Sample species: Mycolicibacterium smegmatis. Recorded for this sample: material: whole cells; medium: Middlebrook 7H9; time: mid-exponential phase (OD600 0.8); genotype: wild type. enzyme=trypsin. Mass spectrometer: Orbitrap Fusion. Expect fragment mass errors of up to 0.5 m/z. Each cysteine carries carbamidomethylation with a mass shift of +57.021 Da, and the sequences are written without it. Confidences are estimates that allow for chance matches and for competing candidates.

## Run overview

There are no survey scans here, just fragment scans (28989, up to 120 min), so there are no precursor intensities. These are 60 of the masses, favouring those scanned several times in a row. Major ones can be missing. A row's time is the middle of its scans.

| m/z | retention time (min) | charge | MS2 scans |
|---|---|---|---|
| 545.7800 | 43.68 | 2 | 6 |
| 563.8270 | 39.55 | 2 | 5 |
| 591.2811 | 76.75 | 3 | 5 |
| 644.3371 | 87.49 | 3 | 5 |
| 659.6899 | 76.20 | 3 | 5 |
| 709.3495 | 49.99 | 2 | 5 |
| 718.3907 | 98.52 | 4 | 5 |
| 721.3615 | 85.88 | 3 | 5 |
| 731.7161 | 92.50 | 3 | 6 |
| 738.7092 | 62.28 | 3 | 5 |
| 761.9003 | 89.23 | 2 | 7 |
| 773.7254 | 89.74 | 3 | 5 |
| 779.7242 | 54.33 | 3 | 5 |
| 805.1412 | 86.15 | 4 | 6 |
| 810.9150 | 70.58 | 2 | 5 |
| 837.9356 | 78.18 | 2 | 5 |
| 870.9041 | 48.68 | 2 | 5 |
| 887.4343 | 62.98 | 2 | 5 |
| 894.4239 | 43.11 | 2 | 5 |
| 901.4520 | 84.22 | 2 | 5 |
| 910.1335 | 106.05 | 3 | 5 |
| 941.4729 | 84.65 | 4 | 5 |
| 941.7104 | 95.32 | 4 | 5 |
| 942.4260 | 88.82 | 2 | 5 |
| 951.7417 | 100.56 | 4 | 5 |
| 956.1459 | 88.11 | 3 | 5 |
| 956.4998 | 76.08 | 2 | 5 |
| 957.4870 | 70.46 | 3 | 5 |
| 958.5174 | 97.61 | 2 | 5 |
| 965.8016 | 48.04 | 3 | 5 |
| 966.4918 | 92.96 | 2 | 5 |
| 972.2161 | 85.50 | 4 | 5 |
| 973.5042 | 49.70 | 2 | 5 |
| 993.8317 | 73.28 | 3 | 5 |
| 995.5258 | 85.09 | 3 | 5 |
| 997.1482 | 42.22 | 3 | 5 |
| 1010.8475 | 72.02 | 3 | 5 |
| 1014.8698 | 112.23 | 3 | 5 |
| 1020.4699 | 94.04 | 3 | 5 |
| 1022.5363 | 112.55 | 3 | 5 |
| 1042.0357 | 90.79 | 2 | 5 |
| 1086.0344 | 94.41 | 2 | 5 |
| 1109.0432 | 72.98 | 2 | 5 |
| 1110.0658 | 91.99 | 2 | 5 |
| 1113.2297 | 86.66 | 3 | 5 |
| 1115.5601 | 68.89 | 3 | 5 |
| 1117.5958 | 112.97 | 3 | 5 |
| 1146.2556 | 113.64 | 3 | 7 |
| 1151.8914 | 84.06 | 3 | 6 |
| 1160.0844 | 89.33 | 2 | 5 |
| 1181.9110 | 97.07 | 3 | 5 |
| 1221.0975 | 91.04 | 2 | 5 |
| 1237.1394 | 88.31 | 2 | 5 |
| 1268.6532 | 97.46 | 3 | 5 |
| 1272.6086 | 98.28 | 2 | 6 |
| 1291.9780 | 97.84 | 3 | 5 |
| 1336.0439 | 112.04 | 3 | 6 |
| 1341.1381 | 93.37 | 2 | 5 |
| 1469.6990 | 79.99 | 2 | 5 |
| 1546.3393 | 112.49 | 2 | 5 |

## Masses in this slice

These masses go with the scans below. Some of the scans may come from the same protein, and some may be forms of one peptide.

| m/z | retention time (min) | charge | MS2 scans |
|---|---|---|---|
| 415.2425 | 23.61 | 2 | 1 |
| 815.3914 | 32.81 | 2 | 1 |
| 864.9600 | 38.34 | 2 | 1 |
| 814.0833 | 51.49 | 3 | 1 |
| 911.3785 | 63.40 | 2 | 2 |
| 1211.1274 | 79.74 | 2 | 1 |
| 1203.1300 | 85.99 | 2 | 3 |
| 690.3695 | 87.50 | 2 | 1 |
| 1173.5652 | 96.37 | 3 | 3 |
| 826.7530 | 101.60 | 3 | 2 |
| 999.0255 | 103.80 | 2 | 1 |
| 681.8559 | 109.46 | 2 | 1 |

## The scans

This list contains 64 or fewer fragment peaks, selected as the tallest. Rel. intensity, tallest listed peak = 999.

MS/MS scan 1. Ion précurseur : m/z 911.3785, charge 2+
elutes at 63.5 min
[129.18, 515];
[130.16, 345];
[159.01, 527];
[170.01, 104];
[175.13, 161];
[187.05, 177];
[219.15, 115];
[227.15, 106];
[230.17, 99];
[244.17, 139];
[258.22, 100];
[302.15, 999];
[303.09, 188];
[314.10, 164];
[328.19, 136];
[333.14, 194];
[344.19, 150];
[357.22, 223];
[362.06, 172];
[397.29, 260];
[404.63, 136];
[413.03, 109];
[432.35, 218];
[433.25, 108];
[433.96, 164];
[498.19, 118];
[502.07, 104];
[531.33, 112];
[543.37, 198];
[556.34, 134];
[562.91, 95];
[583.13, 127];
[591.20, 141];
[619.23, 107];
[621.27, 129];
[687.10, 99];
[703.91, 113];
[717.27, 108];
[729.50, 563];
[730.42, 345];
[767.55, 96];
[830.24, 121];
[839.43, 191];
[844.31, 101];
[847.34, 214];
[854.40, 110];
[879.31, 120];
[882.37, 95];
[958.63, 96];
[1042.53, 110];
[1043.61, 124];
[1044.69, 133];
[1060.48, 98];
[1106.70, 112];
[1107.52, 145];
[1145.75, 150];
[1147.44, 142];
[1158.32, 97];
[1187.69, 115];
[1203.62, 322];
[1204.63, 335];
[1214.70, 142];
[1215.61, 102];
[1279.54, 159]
Sequence: ADDMWGSTNDPNNAWK
Assignment confidence: firm, 99%
From: Esterase (MSMEI_6230, I7GFQ8)
Interpreted peaks: 129.18 is y(1)-H2O | 187.05 is b(2) | 302.15 is b(3) | 333.14 is y(2) | 591.20 is a(5) | 619.23 is b(5) | 729.50 is y(6) | 730.42 is y(6)+i | 844.31 is y(7) | 958.63 is y(8) | 1042.53 is y(9)-NH3 | 1203.62 is y(11)

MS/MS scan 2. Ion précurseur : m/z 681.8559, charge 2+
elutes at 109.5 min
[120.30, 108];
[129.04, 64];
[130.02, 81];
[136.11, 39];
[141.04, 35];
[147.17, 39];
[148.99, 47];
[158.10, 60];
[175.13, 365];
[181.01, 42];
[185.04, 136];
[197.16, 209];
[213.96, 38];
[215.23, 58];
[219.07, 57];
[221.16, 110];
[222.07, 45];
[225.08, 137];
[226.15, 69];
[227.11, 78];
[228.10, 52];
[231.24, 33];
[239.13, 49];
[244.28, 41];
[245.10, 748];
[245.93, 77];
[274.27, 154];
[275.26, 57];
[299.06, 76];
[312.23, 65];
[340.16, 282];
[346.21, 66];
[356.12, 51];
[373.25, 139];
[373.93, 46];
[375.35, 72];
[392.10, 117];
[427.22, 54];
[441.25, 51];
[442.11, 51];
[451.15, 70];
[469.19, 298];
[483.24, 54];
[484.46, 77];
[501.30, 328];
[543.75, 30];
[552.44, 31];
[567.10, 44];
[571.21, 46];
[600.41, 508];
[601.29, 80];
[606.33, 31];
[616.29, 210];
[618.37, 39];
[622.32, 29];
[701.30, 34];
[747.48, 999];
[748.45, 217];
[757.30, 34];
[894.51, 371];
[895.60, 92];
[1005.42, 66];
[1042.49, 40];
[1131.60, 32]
Sequence: [Gln->pyro-Glu]-QIDEFFVQVVR
Assignment confidence: firm, 99%
From: Response regulator receiver (MSMEI_5970, I7FU65)
Interpreted peaks: 158.10 is y(1)-NH3 | 175.13 is y(1) | 197.16 is a(2) | 225.08 is b(2) | 274.27 is y(2) | 312.23 is a(3) | 340.16 is b(3) | 373.25 is y(3) | 441.25 is a(4) | 451.15 is b(4)-H2O | 469.19 is b(4) | 483.24 is y(4)-H2O | 501.30 is y(4) | 600.41 is y(5) | 601.29 is y(5)+i | 616.29 is b(5) | 747.48 is y(6) | 748.45 is y(6)+i | 894.51 is y(7) | 895.60 is y(7)+i

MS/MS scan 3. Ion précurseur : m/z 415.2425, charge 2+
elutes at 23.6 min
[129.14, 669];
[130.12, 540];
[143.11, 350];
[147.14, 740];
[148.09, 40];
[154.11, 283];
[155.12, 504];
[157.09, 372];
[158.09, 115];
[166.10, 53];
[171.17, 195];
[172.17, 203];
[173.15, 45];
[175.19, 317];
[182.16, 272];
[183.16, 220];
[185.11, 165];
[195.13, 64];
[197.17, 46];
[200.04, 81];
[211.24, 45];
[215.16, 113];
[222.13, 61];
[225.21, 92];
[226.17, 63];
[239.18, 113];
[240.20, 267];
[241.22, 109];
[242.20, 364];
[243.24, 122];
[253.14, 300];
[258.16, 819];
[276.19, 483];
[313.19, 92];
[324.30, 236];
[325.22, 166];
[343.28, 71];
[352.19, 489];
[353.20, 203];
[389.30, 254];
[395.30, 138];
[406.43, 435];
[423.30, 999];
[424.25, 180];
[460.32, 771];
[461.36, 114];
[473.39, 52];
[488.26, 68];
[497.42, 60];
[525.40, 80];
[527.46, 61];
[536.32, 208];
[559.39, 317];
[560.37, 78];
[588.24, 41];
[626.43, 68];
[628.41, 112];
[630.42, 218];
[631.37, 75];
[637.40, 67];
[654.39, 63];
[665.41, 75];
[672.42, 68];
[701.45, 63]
Sequence: QAAVAIEK
Assignment confidence: firm, 99%
From: Broad-specificity linear acyl-CoA dehydrogenase FadE5 (fadE5, Q3L887)
Interpreted peaks: 129.14 is y(1)-H2O | 147.14 is y(1) | 172.17 is a(2) | 182.16 is b(2)-H2O | 200.04 is b(2) | 253.14 is b(3)-H2O | 276.19 is y(2) | 352.19 is b(4)-H2O | 389.30 is y(3) | 406.43 is prec-H2O^2 | 423.30 is b(5)-H2O | 460.32 is y(4) | 461.36 is y(4)+i | 536.32 is b(6)-H2O | 559.39 is y(5) | 560.37 is y(5)+i | 630.42 is y(6) | 631.37 is y(6)+i | 665.41 is b(7)-H2O | 701.45 is y(7)

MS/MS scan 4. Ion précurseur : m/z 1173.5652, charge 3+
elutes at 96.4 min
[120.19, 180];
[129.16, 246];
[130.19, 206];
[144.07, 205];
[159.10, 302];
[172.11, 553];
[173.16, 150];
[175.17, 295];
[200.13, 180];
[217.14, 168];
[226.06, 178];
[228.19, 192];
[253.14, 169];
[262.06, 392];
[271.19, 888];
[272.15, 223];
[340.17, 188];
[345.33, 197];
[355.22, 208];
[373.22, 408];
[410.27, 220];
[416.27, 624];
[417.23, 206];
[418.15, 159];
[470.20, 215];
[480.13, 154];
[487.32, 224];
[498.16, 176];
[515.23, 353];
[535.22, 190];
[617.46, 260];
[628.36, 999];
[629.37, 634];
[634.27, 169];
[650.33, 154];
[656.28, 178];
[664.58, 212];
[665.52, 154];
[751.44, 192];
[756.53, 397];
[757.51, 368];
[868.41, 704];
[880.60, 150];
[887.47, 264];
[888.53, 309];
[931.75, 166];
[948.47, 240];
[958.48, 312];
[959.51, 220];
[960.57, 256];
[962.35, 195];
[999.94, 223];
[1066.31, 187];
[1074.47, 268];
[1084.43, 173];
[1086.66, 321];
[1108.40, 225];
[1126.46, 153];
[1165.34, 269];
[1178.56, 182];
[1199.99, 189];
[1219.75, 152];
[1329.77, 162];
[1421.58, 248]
Sequence: NGVFNFPQSGTHNWAYWGQQLQAMKPDLQR
Assignment confidence: good, 90%
From: Esterase (MSMEI_6230, I7GFQ8)
Interpreted peaks: 120.19 is imm. F | 144.07 is a(2) | 159.10 is imm. W | 172.11 is b(2) | 175.17 is y(1) | 253.14 is b(3)-H2O | 271.19 is b(3) | 416.27 is y(3) | 417.23 is y(3)+i | 515.23 is b(5)-NH3 | 628.36 is y(5) | 664.58 is y(11)^2 | 756.53 is y(6) | 887.47 is y(7) | 931.75 is y(15)^2 | 958.48 is y(8) | 959.51 is y(8)+i | 1086.66 is y(9)

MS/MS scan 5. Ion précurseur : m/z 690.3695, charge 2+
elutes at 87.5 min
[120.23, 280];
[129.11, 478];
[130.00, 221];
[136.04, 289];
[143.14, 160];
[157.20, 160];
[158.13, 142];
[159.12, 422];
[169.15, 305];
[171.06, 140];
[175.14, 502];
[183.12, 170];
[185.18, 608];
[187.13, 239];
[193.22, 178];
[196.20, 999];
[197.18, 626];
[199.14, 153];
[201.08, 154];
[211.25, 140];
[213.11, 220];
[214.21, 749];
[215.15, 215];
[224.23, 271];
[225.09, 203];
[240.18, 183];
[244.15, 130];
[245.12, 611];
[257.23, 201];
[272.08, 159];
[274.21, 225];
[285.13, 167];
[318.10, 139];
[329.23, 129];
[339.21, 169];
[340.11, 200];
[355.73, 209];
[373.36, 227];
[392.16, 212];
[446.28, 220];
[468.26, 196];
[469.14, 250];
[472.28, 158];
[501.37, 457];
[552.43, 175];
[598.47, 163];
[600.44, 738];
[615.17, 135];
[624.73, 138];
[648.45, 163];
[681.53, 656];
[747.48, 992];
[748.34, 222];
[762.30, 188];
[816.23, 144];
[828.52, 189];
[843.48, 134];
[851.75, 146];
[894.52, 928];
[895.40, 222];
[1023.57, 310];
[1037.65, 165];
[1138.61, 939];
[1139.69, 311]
Compared with scan 2, the neutral mass is about 17.03 Da heavier. Recurring here: that scan's y(1), y(2), y(3), y(4), y(5), y(6) and y(7).
Sequence: QIDEFFVQVVR
Assignment confidence: firm, 99%
From: Response regulator receiver (MSMEI_5970, I7FU65)
Interpreted peaks: 120.23 is imm. F | 157.20 is y(1)-H2O | 175.14 is y(1) | 214.21 is a(2) | 224.23 is b(2)-H2O | 257.23 is y(2)-NH3 | 274.21 is y(2) | 329.23 is a(3) | 339.21 is b(3)-H2O | 340.11 is b(3)-NH3 | 373.36 is y(3) | 468.26 is b(4)-H2O | 469.14 is b(4)-NH3 | 501.37 is y(4) | 600.44 is y(5) | 681.53 is prec-H2O^2 | 747.48 is y(6) | 748.34 is y(6)+i | 762.30 is b(6)-H2O | 894.52 is y(7) | 895.40 is y(7)+i | 1023.57 is y(8) | 1138.61 is y(9) | 1139.69 is y(9)+i

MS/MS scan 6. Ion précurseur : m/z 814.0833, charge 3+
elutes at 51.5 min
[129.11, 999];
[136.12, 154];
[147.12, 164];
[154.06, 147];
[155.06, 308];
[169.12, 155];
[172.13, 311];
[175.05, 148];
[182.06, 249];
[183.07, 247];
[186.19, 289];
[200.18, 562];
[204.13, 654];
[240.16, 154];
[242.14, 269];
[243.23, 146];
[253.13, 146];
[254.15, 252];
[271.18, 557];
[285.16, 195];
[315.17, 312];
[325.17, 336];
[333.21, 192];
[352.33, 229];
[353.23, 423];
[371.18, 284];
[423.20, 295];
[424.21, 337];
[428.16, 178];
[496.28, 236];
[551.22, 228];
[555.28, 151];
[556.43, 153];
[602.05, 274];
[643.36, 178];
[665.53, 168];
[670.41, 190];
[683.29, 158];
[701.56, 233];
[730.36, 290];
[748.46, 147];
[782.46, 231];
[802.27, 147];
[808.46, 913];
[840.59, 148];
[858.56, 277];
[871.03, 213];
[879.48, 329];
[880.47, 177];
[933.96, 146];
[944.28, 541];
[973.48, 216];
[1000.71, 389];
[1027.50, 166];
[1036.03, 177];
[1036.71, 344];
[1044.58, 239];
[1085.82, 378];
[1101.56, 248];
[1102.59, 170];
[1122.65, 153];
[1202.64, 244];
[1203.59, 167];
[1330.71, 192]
Sequence: QAAVAIEKLDAGATGADKSFYEGK
Assignment confidence: firm, 99%
From: Broad-specificity linear acyl-CoA dehydrogenase FadE5 (fadE5, Q3L887)
Interpreted peaks: 129.11 is y(1)-H2O | 136.12 is imm. Y | 147.12 is y(1) | 172.13 is a(2) | 182.06 is b(2)-H2O | 186.19 is y(2)-H2O | 200.18 is b(2) | 204.13 is y(2) | 253.13 is b(3)-H2O | 254.15 is b(3)-NH3 | 271.18 is b(3) | 315.17 is y(3)-H2O | 333.21 is y(3) | 353.23 is b(4)-NH3 | 423.20 is b(5)-H2O | 424.21 is b(5)-NH3 | 496.28 is y(4) | 602.05 is y(11)^2 | 643.36 is y(5) | 670.41 is b(14)^2 | 683.29 is b(7) | 701.56 is y(14)^2 | 730.36 is y(6) | 808.46 is prec-H2O^3 | 858.56 is y(7) | 879.48 is y(17)^2 | 944.28 is y(18)^2 | 973.48 is y(8) | 1000.71 is y(19)^2 | 1036.03 is y(20)^2 | 1044.58 is y(9) | 1085.82 is y(21)^2 | 1101.56 is y(10) | 1102.59 is y(10)+i | 1202.64 is y(11) | 1203.59 is y(11)+i | 1330.71 is y(13)

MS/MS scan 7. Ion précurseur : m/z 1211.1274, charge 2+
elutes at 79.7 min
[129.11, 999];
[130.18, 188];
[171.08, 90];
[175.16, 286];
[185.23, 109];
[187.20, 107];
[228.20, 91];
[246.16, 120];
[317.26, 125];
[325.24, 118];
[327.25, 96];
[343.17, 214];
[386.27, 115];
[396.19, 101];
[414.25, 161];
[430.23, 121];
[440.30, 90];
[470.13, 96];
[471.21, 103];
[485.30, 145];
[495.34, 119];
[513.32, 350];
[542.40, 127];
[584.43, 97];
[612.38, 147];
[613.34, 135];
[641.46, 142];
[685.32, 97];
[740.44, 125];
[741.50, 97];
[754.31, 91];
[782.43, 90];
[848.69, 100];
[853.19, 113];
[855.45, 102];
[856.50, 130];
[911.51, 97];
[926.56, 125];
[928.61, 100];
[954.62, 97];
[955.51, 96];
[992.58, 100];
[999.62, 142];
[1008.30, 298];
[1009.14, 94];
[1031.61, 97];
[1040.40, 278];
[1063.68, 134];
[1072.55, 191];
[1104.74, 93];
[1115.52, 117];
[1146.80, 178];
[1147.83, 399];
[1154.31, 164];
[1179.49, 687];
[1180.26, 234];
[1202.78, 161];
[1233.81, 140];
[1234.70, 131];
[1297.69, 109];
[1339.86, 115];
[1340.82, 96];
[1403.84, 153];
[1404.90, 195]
Sequence: DVKPTGSAVVGLSM[Oxidation]AGSSALM[Oxidation]LAAR
Assignment confidence: firm, 99%
From: Esterase (MSMEI_6230, I7GFQ8)
Interpreted peaks: 175.16 is y(1) | 187.20 is a(2) | 228.20 is y(2)-H2O | 246.16 is y(2) | 317.26 is y(3) | 325.24 is b(3)-H2O | 343.17 is b(3) | 430.23 is y(4) | 440.30 is b(4) | 513.32 is a(5) | 685.32 is b(7) | 848.69 is y(8) | 855.45 is b(9) | 926.56 is a(10) | 954.62 is b(10) | 992.58 is y(10) | 1040.40 is y(22)^2 | 1063.68 is y(11) | 1297.69 is y(13)

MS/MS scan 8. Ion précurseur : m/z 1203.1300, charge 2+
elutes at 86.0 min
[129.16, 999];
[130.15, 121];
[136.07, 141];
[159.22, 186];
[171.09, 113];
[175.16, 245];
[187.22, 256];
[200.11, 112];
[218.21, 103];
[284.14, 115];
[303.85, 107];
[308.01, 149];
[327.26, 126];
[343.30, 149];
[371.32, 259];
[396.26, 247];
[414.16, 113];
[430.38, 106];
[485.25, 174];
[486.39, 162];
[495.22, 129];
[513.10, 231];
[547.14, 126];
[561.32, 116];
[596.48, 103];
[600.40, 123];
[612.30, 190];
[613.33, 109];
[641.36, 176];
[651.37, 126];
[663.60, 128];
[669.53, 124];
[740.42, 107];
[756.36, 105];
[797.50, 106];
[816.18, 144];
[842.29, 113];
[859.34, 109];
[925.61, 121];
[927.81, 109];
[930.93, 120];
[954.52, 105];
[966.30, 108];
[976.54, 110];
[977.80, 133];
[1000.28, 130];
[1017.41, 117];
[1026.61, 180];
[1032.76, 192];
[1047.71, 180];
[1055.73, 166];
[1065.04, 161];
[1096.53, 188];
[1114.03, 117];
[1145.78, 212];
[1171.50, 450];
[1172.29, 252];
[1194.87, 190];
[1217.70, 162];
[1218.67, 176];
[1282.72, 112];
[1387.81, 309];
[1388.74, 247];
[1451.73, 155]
Relative to scan 7, the neutral mass is about 15.99 Da lighter. Shared peaks include that scan's b(3), b(10), y(1) and y(4). Shifted by that mass: scan 7's y(10) to 976.54, y(11) to 1047.71.
Sequence: DVKPTGSAVVGLSM[Oxidation]AGSSALMLAAR
Assignment confidence: firm, 99%
From: Esterase (MSMEI_6230, I7GFQ8)
Interpreted peaks: 175.16 is y(1) | 187.22 is a(2) | 343.30 is b(3) | 430.38 is y(4) | 561.32 is y(5) | 641.36 is y(13)^2 | 756.36 is b(8) | 954.52 is b(10) | 976.54 is y(10) | 1047.71 is y(11) | 1145.78 is y(24)^2 | 1451.73 is y(15)

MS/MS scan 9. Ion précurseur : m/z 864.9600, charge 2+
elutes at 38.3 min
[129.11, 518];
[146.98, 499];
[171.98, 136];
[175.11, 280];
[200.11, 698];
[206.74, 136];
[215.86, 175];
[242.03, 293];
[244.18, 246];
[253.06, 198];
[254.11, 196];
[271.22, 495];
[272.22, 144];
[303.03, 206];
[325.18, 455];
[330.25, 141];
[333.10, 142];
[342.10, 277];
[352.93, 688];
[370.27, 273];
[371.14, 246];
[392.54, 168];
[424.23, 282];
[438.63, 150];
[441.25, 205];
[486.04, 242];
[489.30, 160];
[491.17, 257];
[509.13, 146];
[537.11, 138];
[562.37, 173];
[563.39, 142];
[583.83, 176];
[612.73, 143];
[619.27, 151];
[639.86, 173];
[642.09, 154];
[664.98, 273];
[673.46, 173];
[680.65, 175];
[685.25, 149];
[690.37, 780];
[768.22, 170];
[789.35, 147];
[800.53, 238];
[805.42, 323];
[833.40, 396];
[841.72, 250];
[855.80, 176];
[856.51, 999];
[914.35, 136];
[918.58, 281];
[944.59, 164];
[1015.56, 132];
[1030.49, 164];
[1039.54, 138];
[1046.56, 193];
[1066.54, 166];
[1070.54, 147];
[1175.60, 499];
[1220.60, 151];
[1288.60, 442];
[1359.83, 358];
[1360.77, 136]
Compared with scan 6, the neutral mass is about 711.32 Da lighter. Shared peaks include scan 6's b(2), b(3) and y(1). Moved by the same mass, divided by the ion's charge: that scan's y(9) to 333.10 (y(3) here), y(11) to 491.17 (y(5) here), y(13) to 619.27 (y(7) here), y(20)^2 to 680.65 (y(14)^2 here).
Sequence: QAAVAIEKLDAGATGADK
Assignment confidence: firm, 99%
From: Broad-specificity linear acyl-CoA dehydrogenase FadE5 (fadE5, Q3L887)
Interpreted peaks: 129.11 is y(1)-H2O | 146.98 is y(1) | 171.98 is a(2) | 200.11 is b(2) | 244.18 is y(2)-H2O | 253.06 is b(3)-H2O | 271.22 is b(3) | 333.10 is y(3) | 342.10 is a(4) | 370.27 is b(4) | 424.23 is b(5)-NH3 | 441.25 is b(5) | 491.17 is y(5) | 562.37 is y(6) | 619.27 is y(7) | 680.65 is y(14)^2 | 690.37 is y(8) | 805.42 is y(9) | 855.80 is prec-H2O^2 | 918.58 is y(10) | 1039.54 is b(10) | 1046.56 is y(11) | 1175.60 is y(12) | 1220.60 is b(13)-H2O | 1288.60 is y(13) | 1359.83 is y(14) | 1360.77 is y(14)+i

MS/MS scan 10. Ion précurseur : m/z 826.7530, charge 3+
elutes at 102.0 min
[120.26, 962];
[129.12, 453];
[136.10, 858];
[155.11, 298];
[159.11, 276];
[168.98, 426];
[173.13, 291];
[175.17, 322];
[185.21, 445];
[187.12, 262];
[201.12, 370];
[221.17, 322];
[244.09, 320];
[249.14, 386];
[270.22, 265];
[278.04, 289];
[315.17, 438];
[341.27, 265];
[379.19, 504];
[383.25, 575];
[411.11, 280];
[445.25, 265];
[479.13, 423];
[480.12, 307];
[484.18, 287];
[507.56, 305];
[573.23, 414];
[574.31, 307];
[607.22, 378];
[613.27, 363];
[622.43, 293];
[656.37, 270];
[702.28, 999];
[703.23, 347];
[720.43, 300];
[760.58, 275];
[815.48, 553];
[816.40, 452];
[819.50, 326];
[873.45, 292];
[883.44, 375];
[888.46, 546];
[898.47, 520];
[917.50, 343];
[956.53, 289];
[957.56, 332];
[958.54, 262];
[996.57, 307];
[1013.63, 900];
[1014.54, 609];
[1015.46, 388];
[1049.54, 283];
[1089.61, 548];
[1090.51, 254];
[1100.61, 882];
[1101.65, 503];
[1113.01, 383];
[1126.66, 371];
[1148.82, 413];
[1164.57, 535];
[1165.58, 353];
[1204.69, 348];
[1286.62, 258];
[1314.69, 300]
Sequence: DIRVEFQSGGPGAPALYLLDGM[Oxidation]R
Assignment confidence: firm, 99%
From: Esterase (MSMEI_6230, I7GFQ8)
Interpreted peaks: 120.26 is imm. F | 136.10 is imm. Y | 175.17 is y(1) | 201.12 is a(2) | 379.19 is y(3) | 484.18 is b(4) | 607.22 is y(5) | 613.27 is b(5) | 622.43 is b(12)^2 | 720.43 is y(6) | 760.58 is b(6) | 883.44 is y(7) | 888.46 is b(7) | 996.57 is y(8) | 1049.54 is y(9)-H2O | 1089.61 is b(10) | 1090.51 is b(10)+i | 1164.57 is y(10) | 1165.58 is y(10)+i | 1314.69 is b(13)

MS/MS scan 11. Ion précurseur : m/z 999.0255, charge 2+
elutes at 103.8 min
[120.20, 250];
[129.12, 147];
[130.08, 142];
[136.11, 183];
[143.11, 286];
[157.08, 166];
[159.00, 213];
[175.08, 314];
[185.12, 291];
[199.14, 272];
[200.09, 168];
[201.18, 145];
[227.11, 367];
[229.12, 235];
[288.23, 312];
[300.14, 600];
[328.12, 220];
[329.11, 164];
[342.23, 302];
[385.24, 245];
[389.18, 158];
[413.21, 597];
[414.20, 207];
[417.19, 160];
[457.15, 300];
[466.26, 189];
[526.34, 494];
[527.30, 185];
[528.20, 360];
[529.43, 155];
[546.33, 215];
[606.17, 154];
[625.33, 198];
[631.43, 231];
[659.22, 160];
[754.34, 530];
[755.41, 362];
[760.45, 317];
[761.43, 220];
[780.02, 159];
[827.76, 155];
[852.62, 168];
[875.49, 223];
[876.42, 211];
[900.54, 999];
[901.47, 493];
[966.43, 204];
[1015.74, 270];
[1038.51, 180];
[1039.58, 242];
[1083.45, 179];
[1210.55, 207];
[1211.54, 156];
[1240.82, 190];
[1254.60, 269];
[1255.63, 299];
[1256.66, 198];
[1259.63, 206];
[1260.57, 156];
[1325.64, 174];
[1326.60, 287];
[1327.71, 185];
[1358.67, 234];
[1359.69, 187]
Sequence: AIDILLVEDDPGDELITR
Assignment confidence: firm, 99%
From: Response regulator receiver (MSMEI_5970, I7FU65)
Interpreted peaks: 157.08 is y(1)-H2O or a(2) | 175.08 is y(1) | 185.12 is b(2) | 300.14 is b(3) | 385.24 is a(4) | 389.18 is y(3) | 413.21 is b(4) | 414.20 is b(4)+i | 526.34 is b(5) | 527.30 is b(5)+i | 631.43 is y(5) | 900.54 is y(8) | 901.47 is y(8)+i | 1259.63 is y(11) | 1260.57 is y(11)+i | 1358.67 is y(12) | 1359.69 is y(12)+i

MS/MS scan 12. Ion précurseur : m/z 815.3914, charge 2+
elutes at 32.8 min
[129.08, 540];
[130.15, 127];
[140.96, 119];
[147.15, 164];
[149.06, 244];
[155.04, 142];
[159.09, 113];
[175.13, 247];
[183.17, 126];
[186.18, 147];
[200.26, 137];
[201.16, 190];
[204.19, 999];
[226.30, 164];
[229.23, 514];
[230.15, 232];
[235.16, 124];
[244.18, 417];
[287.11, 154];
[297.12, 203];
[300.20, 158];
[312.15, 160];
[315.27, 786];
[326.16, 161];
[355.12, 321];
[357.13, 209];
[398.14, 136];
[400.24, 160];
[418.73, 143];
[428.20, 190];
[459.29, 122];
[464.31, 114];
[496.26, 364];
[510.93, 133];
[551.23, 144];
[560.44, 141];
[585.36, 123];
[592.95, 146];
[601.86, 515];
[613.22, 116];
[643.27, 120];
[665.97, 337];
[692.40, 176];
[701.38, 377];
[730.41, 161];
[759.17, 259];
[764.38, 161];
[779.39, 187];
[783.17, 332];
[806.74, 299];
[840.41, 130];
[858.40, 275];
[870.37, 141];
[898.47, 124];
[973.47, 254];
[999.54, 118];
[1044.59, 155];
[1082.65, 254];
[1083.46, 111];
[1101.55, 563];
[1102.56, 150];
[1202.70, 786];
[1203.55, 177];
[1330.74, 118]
Relative to scan 6, the neutral mass is about 810.46 Da lighter. Shared peaks include that scan's y(7), y(8), y(9), y(10), y(11), y(11)^2, y(13) and y(14)^2.
Sequence: LDAGATGADKSFYEGK
Assignment confidence: firm, 99%
From: Broad-specificity linear acyl-CoA dehydrogenase FadE5 (fadE5, Q3L887)
Interpreted peaks: 129.08 is y(1)-H2O | 147.15 is y(1) | 186.18 is y(2)-H2O | 201.16 is a(2) | 204.19 is y(2) | 229.23 is b(2) | 300.20 is b(3) | 357.13 is b(4) | 400.24 is a(5) | 428.20 is b(5) | 496.26 is y(4) | 551.23 is y(10)^2 | 601.86 is y(11)^2 | 643.27 is y(5) | 665.97 is y(13)^2 | 701.38 is y(14)^2 | 730.41 is y(6) | 840.41 is y(7)-H2O | 858.40 is y(7) | 973.47 is y(8) | 1044.59 is y(9) | 1101.55 is y(10) | 1102.56 is y(10)+i | 1202.70 is y(11) | 1203.55 is y(11)+i | 1330.74 is y(13)

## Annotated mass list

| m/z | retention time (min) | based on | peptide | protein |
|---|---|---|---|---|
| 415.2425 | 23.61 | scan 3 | QAAVAIEK | fadE5 |
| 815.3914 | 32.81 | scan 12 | LDAGATGADKSFYEGK | fadE5 |
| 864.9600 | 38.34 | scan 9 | QAAVAIEKLDAGATGADK | fadE5 |
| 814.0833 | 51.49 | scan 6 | QAAVAIEKLDAGATGADKSFYEGK | fadE5 |
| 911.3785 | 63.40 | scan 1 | ADDMWGSTNDPNNAWK | Esterase (I7GFQ8) |
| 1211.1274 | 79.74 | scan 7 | DVKPTGSAVVGLSM[Oxidation]AGSSALM[Oxidation]LAAR | Esterase (I7GFQ8) |
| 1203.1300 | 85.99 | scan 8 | DVKPTGSAVVGLSM[Oxidation]AGSSALMLAAR | Esterase (I7GFQ8) |
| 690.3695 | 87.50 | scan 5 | QIDEFFVQVVR | Response regulator receiver (I7FU65) |
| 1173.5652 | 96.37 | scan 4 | NGVFNFPQSGTHNWAYWGQQLQAMKPDLQR | Esterase (I7GFQ8) |
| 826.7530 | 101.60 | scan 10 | DIRVEFQSGGPGAPALYLLDGM[Oxidation]R | Esterase (I7GFQ8) |
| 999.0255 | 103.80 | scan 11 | AIDILLVEDDPGDELITR | Response regulator receiver (I7FU65) |
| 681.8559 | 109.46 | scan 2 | [Gln->pyro-Glu]-QIDEFFVQVVR | Response regulator receiver (I7FU65) |

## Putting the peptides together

- Scans 1, 4, 7, 8 and 10: 4 peptides of Esterase (MSMEI_6230, I7GFQ8). These scans cover residues 64-86, 159-183, 221-236 and 298-327 of its 335 residues.
- Scans 2, 5 and 11: 2 peptides of Response regulator receiver (MSMEI_5970, I7FU65). These scans cover residues 9-26 and 134-144 of its 148 residues.
- Scans 3, 6, 9 and 12: 4 peptides of Broad-specificity linear acyl-CoA dehydrogenase FadE5 (fadE5, Q3L887). These scans cover residues 551-574 of its 611 residues.